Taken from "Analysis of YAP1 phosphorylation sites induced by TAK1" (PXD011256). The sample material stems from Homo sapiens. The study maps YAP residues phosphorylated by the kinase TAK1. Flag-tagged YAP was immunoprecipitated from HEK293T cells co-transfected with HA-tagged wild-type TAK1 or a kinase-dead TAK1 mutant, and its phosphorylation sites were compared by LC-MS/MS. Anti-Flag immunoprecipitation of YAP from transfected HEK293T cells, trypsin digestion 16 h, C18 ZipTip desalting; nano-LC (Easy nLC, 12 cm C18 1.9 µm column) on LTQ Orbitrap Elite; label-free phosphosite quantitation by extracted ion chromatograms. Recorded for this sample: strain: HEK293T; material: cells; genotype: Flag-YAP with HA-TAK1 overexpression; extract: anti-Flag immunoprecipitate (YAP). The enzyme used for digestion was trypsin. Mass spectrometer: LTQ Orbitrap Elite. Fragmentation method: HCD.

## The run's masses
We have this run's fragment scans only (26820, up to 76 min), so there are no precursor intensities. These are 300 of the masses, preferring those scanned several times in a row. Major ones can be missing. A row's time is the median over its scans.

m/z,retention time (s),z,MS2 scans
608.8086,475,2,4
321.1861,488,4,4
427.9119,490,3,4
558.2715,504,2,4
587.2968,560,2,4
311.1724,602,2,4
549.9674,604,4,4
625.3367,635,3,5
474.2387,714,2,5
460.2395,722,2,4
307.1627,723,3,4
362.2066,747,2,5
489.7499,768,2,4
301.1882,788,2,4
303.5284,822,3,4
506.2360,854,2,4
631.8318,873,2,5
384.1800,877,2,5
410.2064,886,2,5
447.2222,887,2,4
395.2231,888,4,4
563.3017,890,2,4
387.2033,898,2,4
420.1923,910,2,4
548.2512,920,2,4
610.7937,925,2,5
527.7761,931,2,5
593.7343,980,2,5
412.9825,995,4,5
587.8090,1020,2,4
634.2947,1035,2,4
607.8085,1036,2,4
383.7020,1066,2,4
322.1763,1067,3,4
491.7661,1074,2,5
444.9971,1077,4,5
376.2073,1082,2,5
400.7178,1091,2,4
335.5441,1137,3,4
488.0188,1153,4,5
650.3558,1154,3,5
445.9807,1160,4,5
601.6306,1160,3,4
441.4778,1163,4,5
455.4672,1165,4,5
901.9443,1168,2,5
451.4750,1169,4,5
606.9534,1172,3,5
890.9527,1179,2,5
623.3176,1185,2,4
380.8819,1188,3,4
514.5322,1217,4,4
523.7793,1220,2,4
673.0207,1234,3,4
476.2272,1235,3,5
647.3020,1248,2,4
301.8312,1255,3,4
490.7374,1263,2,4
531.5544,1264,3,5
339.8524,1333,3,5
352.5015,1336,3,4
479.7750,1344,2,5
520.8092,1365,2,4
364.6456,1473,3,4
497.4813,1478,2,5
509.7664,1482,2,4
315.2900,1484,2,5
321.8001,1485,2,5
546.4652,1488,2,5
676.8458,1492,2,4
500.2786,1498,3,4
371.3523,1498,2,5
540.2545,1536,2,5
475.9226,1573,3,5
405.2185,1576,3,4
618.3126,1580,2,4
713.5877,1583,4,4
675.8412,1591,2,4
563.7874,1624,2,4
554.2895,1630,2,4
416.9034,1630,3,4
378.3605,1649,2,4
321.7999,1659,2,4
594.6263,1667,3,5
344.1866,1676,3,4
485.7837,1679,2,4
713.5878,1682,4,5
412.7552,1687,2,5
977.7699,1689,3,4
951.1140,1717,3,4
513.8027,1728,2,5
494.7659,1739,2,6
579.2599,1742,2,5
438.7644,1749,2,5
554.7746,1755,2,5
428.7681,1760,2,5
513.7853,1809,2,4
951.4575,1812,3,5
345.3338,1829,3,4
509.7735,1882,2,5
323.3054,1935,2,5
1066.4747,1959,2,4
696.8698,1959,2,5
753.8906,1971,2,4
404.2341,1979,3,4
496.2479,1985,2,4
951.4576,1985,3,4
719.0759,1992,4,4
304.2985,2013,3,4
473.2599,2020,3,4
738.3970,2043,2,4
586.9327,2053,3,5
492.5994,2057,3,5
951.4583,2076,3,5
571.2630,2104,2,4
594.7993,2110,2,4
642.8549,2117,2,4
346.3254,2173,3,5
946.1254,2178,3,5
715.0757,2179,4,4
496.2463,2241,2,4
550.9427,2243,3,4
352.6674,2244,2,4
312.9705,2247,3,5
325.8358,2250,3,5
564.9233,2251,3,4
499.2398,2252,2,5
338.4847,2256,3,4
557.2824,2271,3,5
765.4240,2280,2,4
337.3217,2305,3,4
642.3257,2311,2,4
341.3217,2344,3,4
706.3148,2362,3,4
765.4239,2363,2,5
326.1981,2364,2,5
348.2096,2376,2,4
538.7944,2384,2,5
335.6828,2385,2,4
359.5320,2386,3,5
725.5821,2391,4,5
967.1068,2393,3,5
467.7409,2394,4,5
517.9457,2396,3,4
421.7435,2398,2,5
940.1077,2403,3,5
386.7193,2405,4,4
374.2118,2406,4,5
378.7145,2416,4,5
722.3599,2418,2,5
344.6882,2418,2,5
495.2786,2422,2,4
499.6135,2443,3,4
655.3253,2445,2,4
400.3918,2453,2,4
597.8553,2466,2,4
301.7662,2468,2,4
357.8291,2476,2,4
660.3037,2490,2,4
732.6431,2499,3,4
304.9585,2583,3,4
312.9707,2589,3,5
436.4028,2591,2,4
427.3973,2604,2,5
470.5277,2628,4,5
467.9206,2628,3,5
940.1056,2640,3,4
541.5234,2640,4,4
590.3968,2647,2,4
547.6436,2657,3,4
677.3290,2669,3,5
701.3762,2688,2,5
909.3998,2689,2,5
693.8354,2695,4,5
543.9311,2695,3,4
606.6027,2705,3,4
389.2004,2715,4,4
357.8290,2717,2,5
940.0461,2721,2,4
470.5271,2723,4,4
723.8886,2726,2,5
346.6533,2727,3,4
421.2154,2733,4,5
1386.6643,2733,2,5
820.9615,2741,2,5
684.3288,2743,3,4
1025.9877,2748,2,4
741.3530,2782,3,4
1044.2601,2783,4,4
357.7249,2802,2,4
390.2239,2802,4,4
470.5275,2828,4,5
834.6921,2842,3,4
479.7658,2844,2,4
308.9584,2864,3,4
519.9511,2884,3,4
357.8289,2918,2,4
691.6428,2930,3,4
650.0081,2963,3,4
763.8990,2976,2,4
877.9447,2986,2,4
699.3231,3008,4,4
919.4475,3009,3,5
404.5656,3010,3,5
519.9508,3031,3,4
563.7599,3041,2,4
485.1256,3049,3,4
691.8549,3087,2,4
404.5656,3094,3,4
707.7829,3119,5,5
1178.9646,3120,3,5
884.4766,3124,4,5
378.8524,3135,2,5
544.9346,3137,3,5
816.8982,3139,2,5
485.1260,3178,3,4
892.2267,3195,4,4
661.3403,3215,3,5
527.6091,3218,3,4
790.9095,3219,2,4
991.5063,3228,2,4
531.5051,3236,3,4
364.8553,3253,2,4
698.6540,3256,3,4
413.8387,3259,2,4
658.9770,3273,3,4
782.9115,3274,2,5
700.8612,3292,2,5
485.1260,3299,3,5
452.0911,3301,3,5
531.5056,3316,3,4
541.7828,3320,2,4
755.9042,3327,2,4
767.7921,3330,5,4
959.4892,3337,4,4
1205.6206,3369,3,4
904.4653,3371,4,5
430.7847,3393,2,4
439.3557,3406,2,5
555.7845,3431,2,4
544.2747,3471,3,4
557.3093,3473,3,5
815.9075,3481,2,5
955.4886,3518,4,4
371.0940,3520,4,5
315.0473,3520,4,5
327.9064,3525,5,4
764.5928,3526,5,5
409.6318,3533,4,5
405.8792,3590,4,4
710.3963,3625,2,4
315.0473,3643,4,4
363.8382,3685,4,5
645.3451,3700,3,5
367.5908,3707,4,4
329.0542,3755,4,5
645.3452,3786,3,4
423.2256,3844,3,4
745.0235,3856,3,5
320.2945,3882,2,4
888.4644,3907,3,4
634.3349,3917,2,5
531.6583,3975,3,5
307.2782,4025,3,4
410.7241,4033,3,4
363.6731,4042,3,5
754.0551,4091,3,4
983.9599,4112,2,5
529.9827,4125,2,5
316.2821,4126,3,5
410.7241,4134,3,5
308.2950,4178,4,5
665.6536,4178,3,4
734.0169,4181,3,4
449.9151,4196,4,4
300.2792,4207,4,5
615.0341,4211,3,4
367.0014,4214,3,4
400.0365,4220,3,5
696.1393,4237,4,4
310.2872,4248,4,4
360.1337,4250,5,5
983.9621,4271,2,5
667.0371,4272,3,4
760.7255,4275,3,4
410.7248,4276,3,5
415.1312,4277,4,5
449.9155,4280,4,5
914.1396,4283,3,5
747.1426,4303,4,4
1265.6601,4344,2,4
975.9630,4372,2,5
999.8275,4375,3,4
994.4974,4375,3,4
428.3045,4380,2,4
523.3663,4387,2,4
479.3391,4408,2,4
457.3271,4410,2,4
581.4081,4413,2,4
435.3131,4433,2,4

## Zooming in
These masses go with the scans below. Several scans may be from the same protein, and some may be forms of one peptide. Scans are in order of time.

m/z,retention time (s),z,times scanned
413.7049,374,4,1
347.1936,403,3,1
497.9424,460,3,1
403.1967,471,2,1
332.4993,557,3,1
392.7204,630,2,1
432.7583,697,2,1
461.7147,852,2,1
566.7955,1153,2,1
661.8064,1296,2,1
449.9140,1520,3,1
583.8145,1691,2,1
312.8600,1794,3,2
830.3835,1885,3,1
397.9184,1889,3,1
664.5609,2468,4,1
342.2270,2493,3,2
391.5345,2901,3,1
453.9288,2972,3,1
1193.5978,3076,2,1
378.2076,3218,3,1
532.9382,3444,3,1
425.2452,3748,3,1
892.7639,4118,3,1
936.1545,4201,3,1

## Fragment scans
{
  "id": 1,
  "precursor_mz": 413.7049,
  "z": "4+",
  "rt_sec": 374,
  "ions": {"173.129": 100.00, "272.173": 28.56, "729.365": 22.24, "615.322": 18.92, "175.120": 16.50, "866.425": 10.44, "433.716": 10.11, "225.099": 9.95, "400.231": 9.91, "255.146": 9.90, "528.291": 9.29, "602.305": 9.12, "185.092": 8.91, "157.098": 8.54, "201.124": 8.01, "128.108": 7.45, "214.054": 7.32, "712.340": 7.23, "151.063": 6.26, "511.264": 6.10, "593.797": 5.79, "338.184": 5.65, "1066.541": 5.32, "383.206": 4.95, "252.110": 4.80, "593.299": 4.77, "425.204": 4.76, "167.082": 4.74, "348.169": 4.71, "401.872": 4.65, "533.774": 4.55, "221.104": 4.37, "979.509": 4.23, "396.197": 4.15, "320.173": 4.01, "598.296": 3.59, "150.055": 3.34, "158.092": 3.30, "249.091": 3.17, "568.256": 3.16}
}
Fragment ions: 173.129 [a2] | 272.173 [y2] | 729.365 [y6] | 615.322 [y5] | 175.120 [y1] | 866.425 [y7] | 433.716 [y7 2+] | 225.099 [internal-HS] | 400.231 [y3] | 255.146 [y2-NH3] | 528.291 [y4] | 602.305 [y10 2+] | 201.124 [b2] | 712.340 [y6-NH3] | 511.264 [y4-NH3] | 593.797 [y10-NH3 2+] | 338.184 [internal-HSI] | 1066.541 [y9] | 383.206 [y3-NH3] | 252.110 [internal-HN] | 593.299 [y10-H2O 2+] | 425.204 [y7-NH3 2+] | 401.872 [y10 3+] | 533.774 [y9 2+] | 979.509 [y8] | 320.173 [internal-HSI-H2O] | 598.296 [y5-NH3] | 158.092 [y1-NH3] | 249.091 [internal-TM[Oxidation]] | 568.256 [b5-H2O]
Best candidate: SLTM[Oxidation]HSIHNSQQPR
Probability: 0.99

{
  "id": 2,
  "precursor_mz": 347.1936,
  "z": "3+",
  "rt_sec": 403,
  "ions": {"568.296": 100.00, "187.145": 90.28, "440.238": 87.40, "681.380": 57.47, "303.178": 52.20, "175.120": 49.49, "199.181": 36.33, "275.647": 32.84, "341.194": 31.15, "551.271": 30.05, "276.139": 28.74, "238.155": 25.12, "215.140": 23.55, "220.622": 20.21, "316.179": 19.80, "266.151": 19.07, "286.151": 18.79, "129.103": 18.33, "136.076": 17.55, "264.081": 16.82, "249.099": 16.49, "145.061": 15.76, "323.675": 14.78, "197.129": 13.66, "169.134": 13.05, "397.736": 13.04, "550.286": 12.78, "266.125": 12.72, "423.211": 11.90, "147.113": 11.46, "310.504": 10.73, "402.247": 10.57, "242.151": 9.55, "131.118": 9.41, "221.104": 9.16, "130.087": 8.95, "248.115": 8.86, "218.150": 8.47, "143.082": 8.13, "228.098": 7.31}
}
Fragment ions: 568.296 [y4] | 187.145 [internal-TL-CO] | 440.238 [y3] | 681.380 [y5] | 303.178 [y2] | 175.120 [y1] | 341.194 [y5 2+] | 551.271 [y4-NH3] | 276.139 [y4-NH3 2+] | 215.140 [internal-TL] | 220.622 [y3 2+] | 286.151 [y2-NH3] | 145.061 [b2] | 197.129 [internal-TL-H2O] | 397.736 [y6 2+] | 550.286 [y4-H2O] | 266.125 [internal-QH] | 423.211 [y3-NH3] | 242.151 [internal-IQ] | 228.098 [b3-H2O]
Best candidate: GSTLIQHQR
Probability: 0.99

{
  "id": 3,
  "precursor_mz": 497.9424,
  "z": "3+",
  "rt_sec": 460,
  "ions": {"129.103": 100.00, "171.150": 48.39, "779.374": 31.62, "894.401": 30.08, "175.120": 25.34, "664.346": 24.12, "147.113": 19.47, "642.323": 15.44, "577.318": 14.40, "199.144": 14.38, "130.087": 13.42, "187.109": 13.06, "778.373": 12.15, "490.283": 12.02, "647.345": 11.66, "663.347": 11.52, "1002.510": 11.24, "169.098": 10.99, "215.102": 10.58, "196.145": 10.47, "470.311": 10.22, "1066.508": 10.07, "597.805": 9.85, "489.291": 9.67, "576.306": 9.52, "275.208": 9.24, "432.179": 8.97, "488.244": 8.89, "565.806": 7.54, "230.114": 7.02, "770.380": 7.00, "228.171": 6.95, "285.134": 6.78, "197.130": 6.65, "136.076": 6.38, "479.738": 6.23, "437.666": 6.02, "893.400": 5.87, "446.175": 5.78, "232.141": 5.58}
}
Fragment ions: 129.103 [y1-H2O] | 171.150 [a2] | 664.346 [b12-H2O 2+] | 147.113 [y1] | 199.144 [b2] | 130.087 [y1-NH3] | 647.345 [y11 2+] | 1002.510 [y9-CH4SO] | 1066.508 [y9] | 597.805 [y10 2+] | 275.208 [y2] | 565.806 [y10-CH4SO 2+]
Best candidate: VVVKEEM[Oxidation]DASIKK
Probability: 0.90

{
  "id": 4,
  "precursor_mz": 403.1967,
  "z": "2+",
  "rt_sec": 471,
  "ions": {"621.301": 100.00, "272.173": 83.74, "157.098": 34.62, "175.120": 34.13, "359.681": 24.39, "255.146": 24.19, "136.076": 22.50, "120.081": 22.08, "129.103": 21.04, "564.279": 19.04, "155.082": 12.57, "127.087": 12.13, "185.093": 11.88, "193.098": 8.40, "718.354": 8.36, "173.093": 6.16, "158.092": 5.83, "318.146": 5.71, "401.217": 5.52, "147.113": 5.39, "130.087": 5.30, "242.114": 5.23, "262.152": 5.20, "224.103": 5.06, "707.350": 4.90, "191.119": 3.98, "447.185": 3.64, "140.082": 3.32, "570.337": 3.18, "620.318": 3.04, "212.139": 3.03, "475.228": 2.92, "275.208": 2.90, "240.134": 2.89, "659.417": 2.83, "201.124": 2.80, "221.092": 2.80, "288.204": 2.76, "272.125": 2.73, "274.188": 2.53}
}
Fragment ions: 621.301 [y5] | 272.173 [y2] | 157.098 [a2] | 175.120 [y1] | 359.681 [y6 2+] | 255.146 [y2-NH3] | 136.076 [immonium Y] | 564.279 [y4] | 155.082 [internal-PG] | 127.087 [internal-PG-CO] | 185.093 [b2] | 193.098 [internal-GY-CO] | 718.354 [y6] | 158.092 [y1-NH3] | 318.146 [internal-PGY] | 401.217 [y3] | 242.114 [b3] | 224.103 [b3-H2O] | 447.185 [internal-PGYE] | 221.092 [internal-GY]
Best candidate: SPGYEPR
Probability: 0.99

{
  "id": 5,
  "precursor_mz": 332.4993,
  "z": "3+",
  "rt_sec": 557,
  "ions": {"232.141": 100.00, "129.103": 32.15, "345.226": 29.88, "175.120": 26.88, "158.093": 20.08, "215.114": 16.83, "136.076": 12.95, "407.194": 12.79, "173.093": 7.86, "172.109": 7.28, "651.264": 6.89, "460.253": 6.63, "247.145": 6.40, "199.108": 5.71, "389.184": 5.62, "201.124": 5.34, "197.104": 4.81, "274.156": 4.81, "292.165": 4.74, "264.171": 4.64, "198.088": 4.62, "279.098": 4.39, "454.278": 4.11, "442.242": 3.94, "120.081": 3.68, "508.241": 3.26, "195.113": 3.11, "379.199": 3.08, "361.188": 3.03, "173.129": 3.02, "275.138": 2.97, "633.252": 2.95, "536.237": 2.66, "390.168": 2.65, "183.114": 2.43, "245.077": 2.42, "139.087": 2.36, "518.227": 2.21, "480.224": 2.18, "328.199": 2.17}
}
Fragment ions: 232.141 [y2] | 345.226 [y3] | 175.120 [y1] | 158.093 [y1-NH3] | 215.114 [y2-NH3] | 136.076 [immonium Y] | 407.194 [b3] | 651.264 [b5] | 460.253 [y4] | 389.184 [b3-H2O] | 197.104 [y5 3+] | 274.156 [b2-H2O] | 292.165 [b2] | 264.171 [a2] | 279.098 [internal-YD] | 442.242 [y4-H2O] | 508.241 [a4] | 379.199 [a3] | 275.138 [b2-NH3] | 633.252 [b5-H2O] | 536.237 [b4] | 390.168 [b3-NH3] | 245.077 [internal-DE] | 518.227 [b4-H2O] | 328.199 [y3-NH3]
Best candidate: KYDEDLGR
Probability: 0.99

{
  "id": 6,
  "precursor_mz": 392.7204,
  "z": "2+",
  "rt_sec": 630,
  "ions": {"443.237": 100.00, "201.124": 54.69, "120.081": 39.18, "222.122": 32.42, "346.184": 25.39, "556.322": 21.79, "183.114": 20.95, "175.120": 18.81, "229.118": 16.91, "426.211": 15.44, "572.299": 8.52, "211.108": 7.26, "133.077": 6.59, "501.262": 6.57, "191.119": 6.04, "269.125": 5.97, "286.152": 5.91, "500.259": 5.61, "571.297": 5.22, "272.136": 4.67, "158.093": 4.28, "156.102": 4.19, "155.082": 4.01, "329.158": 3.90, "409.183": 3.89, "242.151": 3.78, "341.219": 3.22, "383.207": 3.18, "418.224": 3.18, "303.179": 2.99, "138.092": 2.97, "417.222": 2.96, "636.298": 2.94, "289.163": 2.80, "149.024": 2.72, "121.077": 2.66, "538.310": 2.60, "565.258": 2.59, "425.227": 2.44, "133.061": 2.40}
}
Fragment ions: 443.237 [y4] | 201.124 [a2] | 222.122 [y4 2+] | 346.184 [y3] | 556.322 [y5] | 175.120 [y1] | 229.118 [b2] | 426.211 [y4-NH3] | 211.108 [b2-H2O] | 269.125 [internal-PGN] | 272.136 [y2-NH3] | 158.093 [y1-NH3] | 155.082 [internal-PG] | 329.158 [y3-NH3] | 289.163 [y2] | 425.227 [y4-H2O]
Best candidate: EVLPGNR
Probability: 0.99

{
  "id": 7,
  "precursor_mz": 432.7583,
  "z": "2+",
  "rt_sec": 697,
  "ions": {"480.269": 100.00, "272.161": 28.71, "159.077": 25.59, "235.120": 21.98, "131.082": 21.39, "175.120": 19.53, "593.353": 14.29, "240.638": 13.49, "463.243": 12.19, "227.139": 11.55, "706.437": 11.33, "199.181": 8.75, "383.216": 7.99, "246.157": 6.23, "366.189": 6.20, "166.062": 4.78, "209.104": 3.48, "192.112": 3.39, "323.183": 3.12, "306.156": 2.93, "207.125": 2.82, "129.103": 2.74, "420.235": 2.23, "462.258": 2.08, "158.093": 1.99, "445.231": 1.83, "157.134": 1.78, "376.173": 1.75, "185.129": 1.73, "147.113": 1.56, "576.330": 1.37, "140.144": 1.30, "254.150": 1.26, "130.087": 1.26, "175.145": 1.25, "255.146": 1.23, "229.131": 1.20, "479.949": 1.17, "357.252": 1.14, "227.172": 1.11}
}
Fragment ions: 480.269 [y4] | 272.161 [b3] | 159.077 [b2] | 235.120 [internal-PH] | 131.082 [a2] | 175.120 [y1] | 593.353 [y5] | 240.638 [y4 2+] | 463.243 [y4-NH3] | 706.437 [y6] | 383.216 [y3] | 246.157 [y2] | 366.189 [y3-NH3] | 209.104 [internal-HA] | 306.156 [internal-PHA] | 207.125 [internal-PH-CO] | 462.258 [y4-H2O] | 158.093 [y1-NH3] | 157.134 [internal-AL-CO] | 185.129 [internal-AL] | 576.330 [y5-NH3] | 254.150 [b3-H2O] | 229.131 [y2-NH3]
Best candidate: SALIPHAR
Probability: 0.99

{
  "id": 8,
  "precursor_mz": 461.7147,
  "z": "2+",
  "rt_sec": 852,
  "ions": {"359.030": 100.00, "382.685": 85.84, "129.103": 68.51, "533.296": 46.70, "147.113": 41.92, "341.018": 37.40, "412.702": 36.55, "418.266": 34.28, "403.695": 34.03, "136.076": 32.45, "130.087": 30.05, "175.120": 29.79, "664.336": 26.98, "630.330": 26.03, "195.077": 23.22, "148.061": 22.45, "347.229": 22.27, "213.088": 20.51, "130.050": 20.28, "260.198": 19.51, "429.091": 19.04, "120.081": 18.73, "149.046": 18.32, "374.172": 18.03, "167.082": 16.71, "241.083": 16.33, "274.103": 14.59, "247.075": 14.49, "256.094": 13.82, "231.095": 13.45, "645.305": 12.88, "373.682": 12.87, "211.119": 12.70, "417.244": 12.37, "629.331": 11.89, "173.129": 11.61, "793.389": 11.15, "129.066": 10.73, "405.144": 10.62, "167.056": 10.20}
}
Fragment ions: 129.103 [y1-H2O] | 533.296 [y5] | 147.113 [y1] | 418.266 [y4] | 130.087 [y1-NH3] | 664.336 [y6] | 347.229 [y3] | 260.198 [y2] | 241.083 [b2-H2O] | 274.103 [internal-DAS] | 256.094 [internal-DAS-H2O] | 231.095 [a2] | 405.144 [internal-MDAS]
Best candidate: EEMDASIK
Probability: 0.99

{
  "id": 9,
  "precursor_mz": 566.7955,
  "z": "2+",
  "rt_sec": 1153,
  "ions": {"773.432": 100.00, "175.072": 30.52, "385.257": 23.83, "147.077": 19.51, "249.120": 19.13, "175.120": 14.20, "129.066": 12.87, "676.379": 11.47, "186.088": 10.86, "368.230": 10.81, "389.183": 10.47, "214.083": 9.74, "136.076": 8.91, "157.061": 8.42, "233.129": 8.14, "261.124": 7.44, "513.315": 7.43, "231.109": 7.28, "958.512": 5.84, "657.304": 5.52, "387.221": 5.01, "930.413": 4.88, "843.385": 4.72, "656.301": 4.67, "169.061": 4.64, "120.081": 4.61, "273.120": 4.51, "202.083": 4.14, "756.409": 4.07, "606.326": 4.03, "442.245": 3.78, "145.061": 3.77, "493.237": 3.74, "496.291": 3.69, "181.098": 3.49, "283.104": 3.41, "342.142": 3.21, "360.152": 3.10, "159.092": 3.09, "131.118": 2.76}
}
Fragment ions: 773.432 [y6] | 175.072 [b2] | 385.257 [y3] | 147.077 [a2] | 175.120 [y1] | 676.379 [y5] | 186.088 [internal-GQ] | 368.230 [y3-NH3] | 389.183 [internal-QPY] | 214.083 [b3-H2O] | 136.076 [immonium Y] | 157.061 [b2-H2O] | 233.129 [internal-PY-CO] | 261.124 [internal-PY] | 513.315 [y4] | 958.512 [y8] | 387.221 [y6 2+] | 273.120 [internal-SGQ] | 756.409 [y6-NH3] | 145.061 [internal-SG] | 496.291 [y4-NH3] | 342.142 [b4-H2O] | 360.152 [b4]
Best candidate: SSGQPYQPLR
Probability: 0.99

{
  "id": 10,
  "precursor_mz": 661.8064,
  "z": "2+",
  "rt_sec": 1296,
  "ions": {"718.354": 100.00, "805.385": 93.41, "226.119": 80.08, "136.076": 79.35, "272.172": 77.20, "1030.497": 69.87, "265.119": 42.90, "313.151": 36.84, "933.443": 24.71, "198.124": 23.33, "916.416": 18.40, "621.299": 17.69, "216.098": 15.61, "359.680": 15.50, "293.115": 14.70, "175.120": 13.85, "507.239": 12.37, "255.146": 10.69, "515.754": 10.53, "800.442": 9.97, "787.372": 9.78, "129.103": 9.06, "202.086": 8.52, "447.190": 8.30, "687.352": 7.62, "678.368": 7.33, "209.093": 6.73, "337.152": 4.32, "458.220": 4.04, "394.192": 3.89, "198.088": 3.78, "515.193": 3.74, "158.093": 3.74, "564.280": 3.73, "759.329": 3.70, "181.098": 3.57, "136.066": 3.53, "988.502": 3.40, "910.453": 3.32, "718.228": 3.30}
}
Against scan 4, the neutral mass is about 517.22 Da heavier. Recurring here: scan 4's y1, y2, y4, y5, y6 and y6 2+. Moved by the same mass: scan 4's b3 to 759.329 (b7 here).
Fragment ions: 718.354 [y6] | 805.385 [y7] | 226.119 [internal-PQ] | 136.076 [immonium Y] | 272.172 [y2] | 1030.497 [y9] | 265.119 [a2] | 313.151 [internal-PQS] | 933.443 [y8] | 198.124 [internal-PQ-CO] | 916.416 [y8-NH3] | 621.299 [y5] | 216.098 [internal-QS] | 359.680 [y6 2+] | 293.115 [b2] | 175.120 [y1] | 507.239 [y9-NH3 2+] | 255.146 [y2-NH3] | 515.754 [y9 2+] | 787.372 [y7-H2O] | 447.190 [internal-PGYE] | 458.220 [y8-H2O 2+] | 394.192 [y7-H2O 2+] | 198.088 [internal-QS-H2O] | 158.093 [y1-NH3] | 564.280 [y4] | 759.329 [b7]
Best candidate: YEPQSPGYEPR
Probability: 0.99

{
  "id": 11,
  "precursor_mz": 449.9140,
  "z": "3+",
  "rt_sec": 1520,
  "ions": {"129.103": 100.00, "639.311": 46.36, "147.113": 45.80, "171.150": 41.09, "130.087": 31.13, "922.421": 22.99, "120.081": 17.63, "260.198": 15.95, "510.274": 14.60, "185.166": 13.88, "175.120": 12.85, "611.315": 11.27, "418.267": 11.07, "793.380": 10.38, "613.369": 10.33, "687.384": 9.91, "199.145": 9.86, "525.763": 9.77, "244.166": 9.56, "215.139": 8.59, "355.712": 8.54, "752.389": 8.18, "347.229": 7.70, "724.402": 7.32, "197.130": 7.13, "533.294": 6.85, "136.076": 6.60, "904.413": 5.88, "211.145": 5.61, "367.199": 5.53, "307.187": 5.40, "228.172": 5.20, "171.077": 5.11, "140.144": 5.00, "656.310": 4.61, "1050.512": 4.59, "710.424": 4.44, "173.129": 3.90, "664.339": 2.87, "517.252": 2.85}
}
Relative to scan 8, the neutral mass is about 425.31 Da heavier. Shared peaks include scan 8's y1, y2, y3, y4, y5 and y6.
Fragment ions: 129.103 [y1-H2O] | 147.113 [y1] | 171.150 [a2] | 130.087 [y1-NH3] | 922.421 [y8] | 260.198 [y2] | 418.267 [y4] | 793.380 [y7] | 199.145 [b2] | 525.763 [y9 2+] | 347.229 [y3] | 533.294 [y5] | 904.413 [y8-H2O] | 228.172 [internal-VK] | 1050.512 [y9] | 664.339 [y6] | 517.252 [y9-NH3 2+]
Best candidate: VVVKEEMDASIK
Probability: 0.99

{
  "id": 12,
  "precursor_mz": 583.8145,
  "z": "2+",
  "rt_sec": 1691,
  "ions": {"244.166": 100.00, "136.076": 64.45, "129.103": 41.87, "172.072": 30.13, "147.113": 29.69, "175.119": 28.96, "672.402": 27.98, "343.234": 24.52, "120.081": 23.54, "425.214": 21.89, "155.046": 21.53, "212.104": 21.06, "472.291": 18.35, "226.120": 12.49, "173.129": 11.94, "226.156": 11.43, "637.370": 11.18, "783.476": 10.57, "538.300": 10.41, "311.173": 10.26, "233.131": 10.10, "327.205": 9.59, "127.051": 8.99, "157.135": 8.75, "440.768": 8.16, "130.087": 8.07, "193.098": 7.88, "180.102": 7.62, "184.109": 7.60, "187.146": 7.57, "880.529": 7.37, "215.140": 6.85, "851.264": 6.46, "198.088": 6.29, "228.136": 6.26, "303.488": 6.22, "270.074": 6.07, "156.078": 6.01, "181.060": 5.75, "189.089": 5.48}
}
Fragment ions: 244.166 [y2] | 129.103 [y1-H2O] | 172.072 [b2] | 147.113 [y1] | 343.234 [y3] | 425.214 [internal-PNVN] | 155.046 [b2-NH3] | 226.156 [y2-H2O] | 637.370 [internal-PNVNIV] | 783.476 [y7] | 538.300 [internal-PNVNI] | 311.173 [internal-PNV] | 327.205 [internal-VNI] | 440.768 [y8 2+] | 130.087 [y1-NH3] | 880.529 [y8] | 270.074 [b3-NH3]
Best candidate: GNDPNVNIVPK
Probability: 0.95

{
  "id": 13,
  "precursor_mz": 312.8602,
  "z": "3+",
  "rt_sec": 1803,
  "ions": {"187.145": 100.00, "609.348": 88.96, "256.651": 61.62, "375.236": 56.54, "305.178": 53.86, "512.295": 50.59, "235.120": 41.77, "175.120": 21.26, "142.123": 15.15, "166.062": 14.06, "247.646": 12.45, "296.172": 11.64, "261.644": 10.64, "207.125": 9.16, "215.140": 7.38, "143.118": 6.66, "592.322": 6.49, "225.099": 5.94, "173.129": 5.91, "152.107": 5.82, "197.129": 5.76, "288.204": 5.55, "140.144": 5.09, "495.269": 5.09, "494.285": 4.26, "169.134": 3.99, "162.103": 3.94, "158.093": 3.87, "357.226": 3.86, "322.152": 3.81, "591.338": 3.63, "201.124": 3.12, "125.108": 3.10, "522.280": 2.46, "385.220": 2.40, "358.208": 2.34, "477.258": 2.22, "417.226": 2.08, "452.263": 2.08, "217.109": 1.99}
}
Fragment ions: 187.145 [a2] | 609.348 [y5] | 256.651 [y4 2+] | 375.236 [y3] | 305.178 [y5 2+] | 512.295 [y4] | 235.120 [internal-PH] | 175.120 [y1] | 247.646 [y4-H2O 2+] | 296.172 [y5-H2O 2+] | 207.125 [internal-PH-CO] | 215.140 [b2] | 592.322 [y5-NH3] | 225.099 [internal-HS] | 173.129 [internal-SI-CO] | 197.129 [b2-H2O] | 288.204 [y2] | 495.269 [y4-NH3] | 494.285 [y4-H2O] | 158.093 [y1-NH3] | 357.226 [y3-H2O] | 322.152 [internal-PHS] | 591.338 [y5-H2O] | 201.124 [internal-SI] | 358.208 [y3-NH3]
Best candidate: LTLPHSIR
Probability: 0.99

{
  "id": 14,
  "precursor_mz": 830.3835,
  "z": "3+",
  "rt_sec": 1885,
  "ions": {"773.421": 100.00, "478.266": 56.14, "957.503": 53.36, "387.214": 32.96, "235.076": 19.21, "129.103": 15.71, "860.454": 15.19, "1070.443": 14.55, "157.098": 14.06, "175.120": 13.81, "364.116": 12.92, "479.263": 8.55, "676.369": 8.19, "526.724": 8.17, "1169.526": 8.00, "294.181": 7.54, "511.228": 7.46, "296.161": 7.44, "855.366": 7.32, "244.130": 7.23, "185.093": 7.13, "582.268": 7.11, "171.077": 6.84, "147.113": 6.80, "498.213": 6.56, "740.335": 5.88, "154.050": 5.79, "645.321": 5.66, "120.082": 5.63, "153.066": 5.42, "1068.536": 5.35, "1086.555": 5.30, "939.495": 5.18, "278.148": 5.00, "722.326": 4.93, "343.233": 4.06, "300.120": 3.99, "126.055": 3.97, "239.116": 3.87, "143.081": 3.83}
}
Fragment ions: 773.421 [y7] | 478.266 [y4] | 957.503 [y9] | 387.214 [y7 2+] | 235.076 [internal-SM[Oxidation]] | 129.103 [y1-H2O] | 860.454 [y8] | 1070.443 [b12] | 157.098 [internal-GV] | 364.116 [internal-SM[Oxidation]E] | 479.263 [y9 2+] | 676.369 [y6] | 526.724 [b12-H2O 2+] | 1169.526 [b13] | 294.181 [y2] | 511.228 [b5] | 296.161 [internal-PPT] | 855.366 [b9] | 244.130 [internal-GVS] | 185.093 [internal-PS] | 582.268 [b6] | 147.113 [y1] | 498.213 [b11-H2O 2+] | 740.335 [b8] | 120.082 [immonium F] | 1068.536 [y10-H2O] | 1086.555 [y10] | 939.495 [y9-H2O] | 278.148 [internal-PPT-H2O] | 722.326 [b8-H2O] | 239.116 [internal-TH]
Best candidate: GQTHSAGTN[Deamidated]GTGVSM[Oxidation]EPSPPTPSFK
Probability: 0.98

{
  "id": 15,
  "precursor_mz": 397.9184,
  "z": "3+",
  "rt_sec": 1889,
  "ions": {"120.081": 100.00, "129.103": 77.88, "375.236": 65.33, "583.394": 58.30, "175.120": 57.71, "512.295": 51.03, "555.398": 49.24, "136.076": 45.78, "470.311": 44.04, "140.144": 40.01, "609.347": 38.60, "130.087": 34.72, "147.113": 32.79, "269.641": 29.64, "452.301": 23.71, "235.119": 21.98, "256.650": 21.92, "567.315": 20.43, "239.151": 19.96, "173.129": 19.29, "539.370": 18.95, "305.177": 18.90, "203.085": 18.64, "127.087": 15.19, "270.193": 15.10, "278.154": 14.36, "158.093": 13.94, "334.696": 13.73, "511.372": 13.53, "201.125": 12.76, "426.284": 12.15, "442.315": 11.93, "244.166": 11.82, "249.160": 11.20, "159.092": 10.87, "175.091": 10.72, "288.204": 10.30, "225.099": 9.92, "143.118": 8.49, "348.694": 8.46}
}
Relative to scan 13, this peptide measures about 255.17 Da heavier. Shared peaks include that scan's y1, y2, y3, y4, y4 2+, y5 and y5 2+. Moved by the same mass: that scan's b2 to 470.311 (b4 here).
Fragment ions: 375.236 [y3] | 583.394 [b5] | 175.120 [y1] | 512.295 [y4] | 555.398 [a5] | 470.311 [b4] | 609.347 [y5] | 452.301 [b4-H2O] | 256.650 [y4 2+] | 239.151 [b2-NH3] | 305.177 [y5 2+] | 270.193 [y2-H2O] | 158.093 [y1-NH3] | 442.315 [a4] | 288.204 [y2]
Best candidate: VRLTLPHSIR
Probability: 0.99

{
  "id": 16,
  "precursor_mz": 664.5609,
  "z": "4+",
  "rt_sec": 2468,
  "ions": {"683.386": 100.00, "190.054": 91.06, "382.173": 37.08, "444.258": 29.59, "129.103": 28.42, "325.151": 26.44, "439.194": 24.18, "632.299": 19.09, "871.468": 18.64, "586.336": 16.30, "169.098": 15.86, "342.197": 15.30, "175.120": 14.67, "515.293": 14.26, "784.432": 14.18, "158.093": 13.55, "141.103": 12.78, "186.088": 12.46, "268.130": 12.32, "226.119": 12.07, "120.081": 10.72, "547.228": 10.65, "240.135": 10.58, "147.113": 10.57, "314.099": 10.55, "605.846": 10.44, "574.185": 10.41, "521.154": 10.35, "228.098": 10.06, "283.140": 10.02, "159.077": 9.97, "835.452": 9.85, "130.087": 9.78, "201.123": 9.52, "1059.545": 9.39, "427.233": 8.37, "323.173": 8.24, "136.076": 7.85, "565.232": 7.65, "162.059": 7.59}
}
Fragment ions: 683.386 [y7] | 190.054 [b1] | 444.258 [y4] | 871.468 [y9] | 586.336 [y6] | 169.098 [internal-PA] | 342.197 [y7 2+] | 175.120 [y1] | 515.293 [y5] | 784.432 [y8] | 158.093 [y1-NH3] | 141.103 [internal-PA-CO] | 240.135 [internal-PAA] | 574.185 [b5-H2O] | 521.154 [b4] | 159.077 [internal-SA] | 201.123 [internal-SL] | 1059.545 [y11] | 427.233 [y4-NH3] | 162.059 [a1]
Best candidate: [Acetyl]-M[Oxidation]EDSASASLSSAAATGTSTSTPAAPTAR
Probability: 0.90

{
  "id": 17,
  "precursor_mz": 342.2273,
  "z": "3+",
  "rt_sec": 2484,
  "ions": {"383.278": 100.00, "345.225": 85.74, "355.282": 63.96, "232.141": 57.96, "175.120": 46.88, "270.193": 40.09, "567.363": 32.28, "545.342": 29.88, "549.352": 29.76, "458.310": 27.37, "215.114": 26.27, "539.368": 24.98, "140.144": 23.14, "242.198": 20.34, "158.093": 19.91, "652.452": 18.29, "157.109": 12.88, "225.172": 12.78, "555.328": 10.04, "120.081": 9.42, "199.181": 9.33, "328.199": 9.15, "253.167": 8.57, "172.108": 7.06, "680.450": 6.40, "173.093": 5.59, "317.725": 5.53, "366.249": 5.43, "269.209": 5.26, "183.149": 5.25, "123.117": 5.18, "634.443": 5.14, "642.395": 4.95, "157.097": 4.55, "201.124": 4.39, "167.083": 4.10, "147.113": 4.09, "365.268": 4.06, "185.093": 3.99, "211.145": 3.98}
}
Fragment ions: 383.278 [b3] | 345.225 [y3] | 355.282 [a3] | 232.141 [y2] | 175.120 [y1] | 270.193 [b2] | 567.363 [b5] | 545.342 [y5] | 549.352 [b5-H2O] | 458.310 [y4] | 215.114 [y2-NH3] | 539.368 [a5] | 242.198 [a2] | 158.093 [y1-NH3] | 652.452 [a6] | 157.109 [y1-H2O] | 328.199 [y3-NH3] | 253.167 [b2-NH3] | 680.450 [b6] | 366.249 [b3-NH3] | 183.149 [internal-LP-CO] | 642.395 [y6] | 157.097 [internal-PS-CO] | 201.124 [internal-SL] | 167.083 [internal-PS-H2O] | 365.268 [b3-H2O] | 185.093 [internal-PS] | 211.145 [internal-LP]
Best candidate: RLLPSLIGR
Probability: 0.99

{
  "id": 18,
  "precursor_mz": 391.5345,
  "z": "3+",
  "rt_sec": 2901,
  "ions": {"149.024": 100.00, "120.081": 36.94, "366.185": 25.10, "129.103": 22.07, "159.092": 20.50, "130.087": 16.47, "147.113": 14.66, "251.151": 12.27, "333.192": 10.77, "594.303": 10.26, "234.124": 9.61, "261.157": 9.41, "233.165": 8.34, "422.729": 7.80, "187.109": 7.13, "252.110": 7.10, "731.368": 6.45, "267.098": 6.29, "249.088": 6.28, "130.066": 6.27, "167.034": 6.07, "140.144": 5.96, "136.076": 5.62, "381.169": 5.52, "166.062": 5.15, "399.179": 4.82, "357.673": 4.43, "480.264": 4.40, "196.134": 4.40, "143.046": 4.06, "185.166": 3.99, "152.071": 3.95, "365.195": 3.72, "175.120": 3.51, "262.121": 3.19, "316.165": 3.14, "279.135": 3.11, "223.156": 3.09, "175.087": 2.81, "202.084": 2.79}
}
Fragment ions: 120.081 [immonium F] | 366.185 [y5 2+] | 129.103 [y1-H2O] | 159.092 [immonium W] | 130.087 [y1-NH3] | 147.113 [y1] | 333.192 [y2] | 594.303 [y4] | 422.729 [y6 2+] | 731.368 [y5] | 399.179 [internal-HNF] | 357.673 [y5-NH3 2+] | 480.264 [y3] | 365.195 [internal-LHN] | 316.165 [y2-NH3] | 202.084 [a2]
Best candidate: NDVLHNFWK
Probability: 0.99

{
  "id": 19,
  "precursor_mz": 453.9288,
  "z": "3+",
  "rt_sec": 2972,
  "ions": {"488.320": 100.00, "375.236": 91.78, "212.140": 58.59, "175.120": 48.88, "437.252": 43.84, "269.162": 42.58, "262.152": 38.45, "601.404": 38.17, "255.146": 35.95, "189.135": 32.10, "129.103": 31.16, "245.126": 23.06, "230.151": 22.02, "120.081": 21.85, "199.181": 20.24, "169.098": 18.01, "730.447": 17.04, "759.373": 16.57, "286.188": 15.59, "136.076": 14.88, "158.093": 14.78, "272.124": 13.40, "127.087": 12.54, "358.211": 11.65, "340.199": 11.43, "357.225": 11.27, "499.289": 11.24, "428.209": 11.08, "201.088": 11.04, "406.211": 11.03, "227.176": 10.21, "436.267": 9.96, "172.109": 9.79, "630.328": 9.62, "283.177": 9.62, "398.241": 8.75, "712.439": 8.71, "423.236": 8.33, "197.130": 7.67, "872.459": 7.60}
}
Fragment ions: 488.320 [y4] | 375.236 [y3] | 175.120 [y1] | 262.152 [y2] | 601.404 [y5] | 245.126 [y2-NH3] | 199.181 [internal-IL-CO] | 730.447 [y6] | 759.373 [b7] | 158.093 [y1-NH3] | 272.124 [internal-AEA] | 358.211 [y3-NH3] | 357.225 [y3-H2O] | 499.289 [b5] | 201.088 [internal-AE] | 227.176 [internal-IL] | 630.328 [b6] | 712.439 [y6-H2O] | 872.459 [b8]
Best candidate: VKAEAMEILLSR
Probability: 0.98

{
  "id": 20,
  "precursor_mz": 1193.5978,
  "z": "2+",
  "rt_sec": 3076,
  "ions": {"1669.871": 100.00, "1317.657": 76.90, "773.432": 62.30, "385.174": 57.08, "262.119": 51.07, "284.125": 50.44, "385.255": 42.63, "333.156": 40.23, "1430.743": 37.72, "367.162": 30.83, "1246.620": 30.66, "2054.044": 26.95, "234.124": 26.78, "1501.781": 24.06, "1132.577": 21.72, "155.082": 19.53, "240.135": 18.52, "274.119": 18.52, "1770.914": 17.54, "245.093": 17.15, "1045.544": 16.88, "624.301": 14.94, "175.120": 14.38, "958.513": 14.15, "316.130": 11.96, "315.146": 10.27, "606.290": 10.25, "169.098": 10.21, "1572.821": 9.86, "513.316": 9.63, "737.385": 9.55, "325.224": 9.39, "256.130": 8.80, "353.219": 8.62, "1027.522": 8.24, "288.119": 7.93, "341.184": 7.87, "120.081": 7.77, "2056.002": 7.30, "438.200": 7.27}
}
Against scan 9, the neutral mass is about 1253.60 Da heavier. Recurring here: that scan's y1, y3, y4, y6 and y8.
Fragment ions: 1669.871 [y16] | 1317.657 [y12] | 773.432 [y6] | 385.174 [internal-PGET] | 262.119 [b2] | 284.125 [internal-PGE] | 385.255 [y3] | 333.156 [b3] | 1430.743 [y13] | 1246.620 [y11] | 2054.044 [y20] | 234.124 [a2] | 1501.781 [y14] | 1132.577 [y10] | 155.082 [internal-PG] | 240.135 [internal-PAA] | 1770.914 [y17] | 245.093 [b2-NH3] | 1045.544 [y9] | 175.120 [y1] | 958.513 [y8] | 316.130 [b3-NH3] | 315.146 [b3-H2O] | 169.098 [internal-AP] | 1572.821 [y15] | 513.316 [y4] | 353.219 [internal-PAAI] | 1027.522 [y20 2+] | 288.119 [internal-GET] | 341.184 [internal-TPAA] | 120.081 [immonium F]
Best candidate: NFAPGETPAAIANSSGQPYQPLR
Probability: 0.99

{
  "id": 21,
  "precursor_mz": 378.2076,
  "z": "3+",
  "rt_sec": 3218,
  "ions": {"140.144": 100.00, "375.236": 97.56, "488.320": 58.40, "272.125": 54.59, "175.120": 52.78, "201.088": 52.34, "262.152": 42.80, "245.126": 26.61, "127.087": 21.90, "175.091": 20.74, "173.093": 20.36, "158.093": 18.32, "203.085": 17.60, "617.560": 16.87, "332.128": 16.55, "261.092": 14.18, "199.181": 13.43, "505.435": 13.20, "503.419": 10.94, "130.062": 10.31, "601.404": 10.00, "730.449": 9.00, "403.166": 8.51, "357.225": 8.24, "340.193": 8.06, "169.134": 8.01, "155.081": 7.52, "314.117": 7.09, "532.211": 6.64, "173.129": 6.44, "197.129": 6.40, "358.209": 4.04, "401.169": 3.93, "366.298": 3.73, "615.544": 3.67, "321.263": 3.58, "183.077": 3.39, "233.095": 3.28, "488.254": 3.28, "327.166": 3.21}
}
Relative to scan 19, this peptide measures about 227.16 Da lighter. Shared peaks include that scan's y1, y2, y3, y4, y5 and y6. Moved by the same mass: scan 19's b5 to 272.125 (b3 here), b6 to 403.166 (b4 here), b7 to 532.211 (b5 here).
Fragment ions: 375.236 [y3] | 488.320 [y4] | 272.125 [b3] | 175.120 [y1] | 201.088 [b2] | 262.152 [y2] | 245.126 [y2-NH3] | 175.091 [internal-AM-CO] | 173.093 [a2] | 158.093 [y1-NH3] | 203.085 [internal-AM] | 332.128 [internal-EAM] | 261.092 [internal-ME] | 601.404 [y5] | 730.449 [y6] | 403.166 [b4] | 357.225 [y3-H2O] | 314.117 [internal-EAM-H2O] | 532.211 [b5] | 358.209 [y3-NH3] | 183.077 [b2-H2O] | 233.095 [internal-ME-CO]
Best candidate: AEAMEILLSR
Probability: 0.99

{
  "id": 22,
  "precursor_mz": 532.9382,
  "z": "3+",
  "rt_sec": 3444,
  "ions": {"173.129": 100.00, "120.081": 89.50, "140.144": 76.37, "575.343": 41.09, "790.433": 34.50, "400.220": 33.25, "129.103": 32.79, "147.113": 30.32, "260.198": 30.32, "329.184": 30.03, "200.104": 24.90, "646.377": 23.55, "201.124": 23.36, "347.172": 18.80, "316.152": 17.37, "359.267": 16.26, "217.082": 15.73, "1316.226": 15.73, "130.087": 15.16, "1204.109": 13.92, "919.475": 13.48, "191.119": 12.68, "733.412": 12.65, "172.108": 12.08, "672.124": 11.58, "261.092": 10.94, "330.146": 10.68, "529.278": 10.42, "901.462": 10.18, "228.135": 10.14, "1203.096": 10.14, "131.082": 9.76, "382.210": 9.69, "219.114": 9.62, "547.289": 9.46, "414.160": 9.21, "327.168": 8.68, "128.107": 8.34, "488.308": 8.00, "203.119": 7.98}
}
Fragment ions: 173.129 [a2] | 120.081 [immonium F] | 575.343 [y5] | 790.433 [y8] | 400.220 [b4] | 129.103 [y1-H2O] | 147.113 [y1] | 260.198 [y2] | 329.184 [b3] | 200.104 [internal-QA] | 646.377 [y6] | 201.124 [b2] | 347.172 [internal-QAF] | 316.152 [internal-SEV] | 359.267 [y3] | 217.082 [internal-SE] | 130.087 [y1-NH3] | 919.475 [y9] | 191.119 [internal-AF-CO] | 733.412 [y7] | 172.108 [internal-QA-CO] | 261.092 [internal-ME] | 529.278 [b5-H2O] | 901.462 [y9-H2O] | 228.135 [internal-VQ] | 382.210 [b4-H2O] | 219.114 [internal-AF] | 547.289 [b5] | 488.308 [y4]
Best candidate: TVQAFMEGSASEVLK
Probability: 0.99

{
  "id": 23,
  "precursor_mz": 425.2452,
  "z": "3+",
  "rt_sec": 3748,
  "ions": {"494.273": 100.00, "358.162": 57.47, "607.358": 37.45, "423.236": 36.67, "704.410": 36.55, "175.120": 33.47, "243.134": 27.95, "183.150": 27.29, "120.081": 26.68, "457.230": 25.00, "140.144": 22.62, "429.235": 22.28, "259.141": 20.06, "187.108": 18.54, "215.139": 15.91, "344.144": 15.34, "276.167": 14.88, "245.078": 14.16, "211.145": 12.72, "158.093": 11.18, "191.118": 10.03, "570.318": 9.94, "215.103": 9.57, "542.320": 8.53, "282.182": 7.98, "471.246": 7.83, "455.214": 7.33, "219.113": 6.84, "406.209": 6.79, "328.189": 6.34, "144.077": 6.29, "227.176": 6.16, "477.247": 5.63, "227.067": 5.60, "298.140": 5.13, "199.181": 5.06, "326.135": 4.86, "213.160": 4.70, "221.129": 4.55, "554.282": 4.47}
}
Fragment ions: 494.273 [y4] | 358.162 [b3] | 607.358 [y5] | 423.236 [y3] | 704.410 [y6] | 175.120 [y1] | 243.134 [b2] | 183.150 [internal-LP-CO] | 120.081 [immonium F] | 457.230 [b4] | 429.235 [a4] | 259.141 [y2-NH3] | 187.108 [internal-DV-CO] | 215.139 [a2] | 344.144 [internal-EDV] | 276.167 [y2] | 245.078 [internal-ED] | 211.145 [internal-LP] | 158.093 [y1-NH3] | 191.118 [internal-AF-CO] | 570.318 [b5] | 215.103 [internal-DV] | 542.320 [a5] | 282.182 [internal-PLA] | 219.113 [internal-AF] | 406.209 [y3-NH3] | 328.189 [internal-DVL] | 477.247 [y4-NH3] | 227.067 [internal-ED-H2O] | 326.135 [internal-EDV-H2O] | 213.160 [internal-VL]
Best candidate: LEDVLPLAFTR
Probability: 0.99

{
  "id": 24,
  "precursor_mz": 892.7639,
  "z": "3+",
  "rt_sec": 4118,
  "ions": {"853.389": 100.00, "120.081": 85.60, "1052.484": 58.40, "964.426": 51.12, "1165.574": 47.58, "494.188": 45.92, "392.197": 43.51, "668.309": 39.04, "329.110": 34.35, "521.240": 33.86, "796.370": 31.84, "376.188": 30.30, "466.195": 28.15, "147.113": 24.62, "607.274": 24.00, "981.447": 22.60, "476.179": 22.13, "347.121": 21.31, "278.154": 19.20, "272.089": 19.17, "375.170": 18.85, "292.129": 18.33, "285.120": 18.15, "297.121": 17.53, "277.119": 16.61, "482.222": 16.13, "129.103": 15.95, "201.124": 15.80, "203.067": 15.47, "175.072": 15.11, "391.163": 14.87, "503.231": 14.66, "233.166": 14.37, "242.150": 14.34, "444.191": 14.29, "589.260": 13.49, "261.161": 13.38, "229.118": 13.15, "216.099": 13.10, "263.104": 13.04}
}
Fragment ions: 853.389 [y8] | 120.081 [immonium F] | 1052.484 [y10] | 1165.574 [y11] | 494.188 [b5] | 392.197 [y3] | 668.309 [y5] | 329.110 [b4-H2O] | 521.240 [y4] | 796.370 [y7] | 376.188 [internal-IFD] | 466.195 [a5] | 147.113 [y1] | 607.274 [b6] | 981.447 [y9] | 476.179 [b5-H2O] | 347.121 [b4] | 278.154 [y2] | 272.089 [b3-H2O] | 375.170 [y3-NH3] | 292.129 [internal-SGF] | 277.119 [internal-FE] | 482.222 [y9-H2O 2+] | 129.103 [y1-H2O] | 201.124 [internal-TV] | 203.067 [b2] | 175.072 [a2] | 391.163 [internal-FEN] | 503.231 [y4-H2O] | 233.166 [internal-FI-CO] | 242.150 [internal-LQ] | 589.260 [b6-H2O] | 261.161 [internal-FI] | 229.118 [internal-DL] | 216.099 [internal-QS] | 263.104 [internal-FD]
Best candidate: DSSGFIFDLQSNTVLAQGGAFENMK
Probability: 0.99

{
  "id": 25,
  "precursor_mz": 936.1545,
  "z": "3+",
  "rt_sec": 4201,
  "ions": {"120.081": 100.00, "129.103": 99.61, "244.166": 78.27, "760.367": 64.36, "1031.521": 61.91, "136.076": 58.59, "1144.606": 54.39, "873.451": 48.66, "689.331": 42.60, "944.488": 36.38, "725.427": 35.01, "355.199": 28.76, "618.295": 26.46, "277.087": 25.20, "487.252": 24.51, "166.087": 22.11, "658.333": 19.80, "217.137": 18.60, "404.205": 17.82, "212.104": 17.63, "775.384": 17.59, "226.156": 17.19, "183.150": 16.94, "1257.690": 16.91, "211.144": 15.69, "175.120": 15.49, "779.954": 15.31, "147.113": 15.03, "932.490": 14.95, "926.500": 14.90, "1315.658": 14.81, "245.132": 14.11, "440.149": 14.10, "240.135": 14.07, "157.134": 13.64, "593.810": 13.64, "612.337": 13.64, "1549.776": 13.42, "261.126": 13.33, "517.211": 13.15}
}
Fragment ions: 129.103 [y1-H2O] | 244.166 [y2] | 760.367 [y7] | 1031.521 [y10] | 136.076 [immonium Y] | 1144.606 [y11] | 873.451 [y8] | 689.331 [y6] | 944.488 [y9] | 725.427 [b7] | 355.199 [y3-H2O] | 618.295 [y5] | 277.087 [internal-M[Oxidation]E] | 487.252 [y4] | 658.333 [b13 2+] | 775.384 [b15 2+] | 226.156 [y2-H2O] | 183.150 [internal-PL-CO] | 1257.690 [y12] | 211.144 [internal-PL] | 147.113 [y1] | 926.500 [b10] | 1315.658 [b13] | 440.149 [internal-M[Oxidation]EY] | 593.810 [b12 2+] | 612.337 [b6] | 261.126 [internal-LM[Oxidation]]
Best candidate: SGEKPLLGGSLM[Oxidation]EYAILSAIAAMNEPK
Probability: 0.99

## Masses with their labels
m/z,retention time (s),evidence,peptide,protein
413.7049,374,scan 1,SLTM[Oxidation]HSIHNSQQPR,SPATS2
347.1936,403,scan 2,GSTLIQHQR,ZNF768 (or a close relative)
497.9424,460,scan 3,VVVKEEM[Oxidation]DASIKK,SPATS2
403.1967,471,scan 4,SPGYEPR,ZNF768
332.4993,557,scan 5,KYDEDLGR,SPATS2
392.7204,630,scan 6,EVLPGNR,SPATS2
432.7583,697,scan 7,SALIPHAR,ZNF768
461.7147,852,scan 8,EEMDASIK,SPATS2
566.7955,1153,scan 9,SSGQPYQPLR,SPATS2
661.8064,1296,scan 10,YEPQSPGYEPR,ZNF768
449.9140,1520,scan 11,VVVKEEMDASIK,SPATS2
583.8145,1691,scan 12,GNDPNVNIVPK,PRRC2C
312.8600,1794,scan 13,LTLPHSIR,RSL1D1
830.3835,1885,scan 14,GQTHSAGTN[Deamidated]GTGVSM[Oxidation]EPSPPTPSFK,SPATS2
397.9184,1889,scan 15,VRLTLPHSIR,RSL1D1
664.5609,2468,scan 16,[Acetyl]-M[Oxidation]EDSASASLSSAAATGTSTSTPAAPTAR,RSL1D1
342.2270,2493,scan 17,RLLPSLIGR,RSL1D1
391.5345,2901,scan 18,NDVLHNFWK,TAF1B
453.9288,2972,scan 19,VKAEAMEILLSR,SPATS2
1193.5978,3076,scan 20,NFAPGETPAAIANSSGQPYQPLR,SPATS2
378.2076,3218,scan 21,AEAMEILLSR,SPATS2
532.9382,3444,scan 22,TVQAFMEGSASEVLK,SPATS2
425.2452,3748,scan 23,LEDVLPLAFTR,HP1BP3
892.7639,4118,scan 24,DSSGFIFDLQSNTVLAQGGAFENMK,SPATS2
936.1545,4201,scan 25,SGEKPLLGGSLM[Oxidation]EYAILSAIAAMNEPK,HP1BP3

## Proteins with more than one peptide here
- Scans 1, 3, 5, 6, 8, 9, 11, 14, 19, 20, 21, 22 and 24: 13 peptides of Spermatogenesis-associated serine-rich protein 2 (SPATS2, Q86XZ4). These scans cover residues 9-33, 65-79, 190-203, 257-269, 295-306, 343-350, 419-448 and 503-527 of its 545 residues.
- Scans 2, 4, 7 and 10: 4 peptides of Zinc finger protein 768 (ZNF768, Q9H5H4). These scans cover residues 121-131, 273-281 and 414-421 of its 540 residues. 1 of the peptides could also come from a close relative.
- Scans 13, 15, 16 and 17: 4 peptides of Ribosomal L1 domain-containing protein 1 (RSL1D1, O76021). These scans cover residues 1-28, 80-89 and 163-171 of its 490 residues.
- Scans 23 and 25: 2 peptides of Heterochromatin protein 1-binding protein 3 (HP1BP3, Q5SSJ5). These scans cover residues 259-269 and 331-357 of its 553 residues.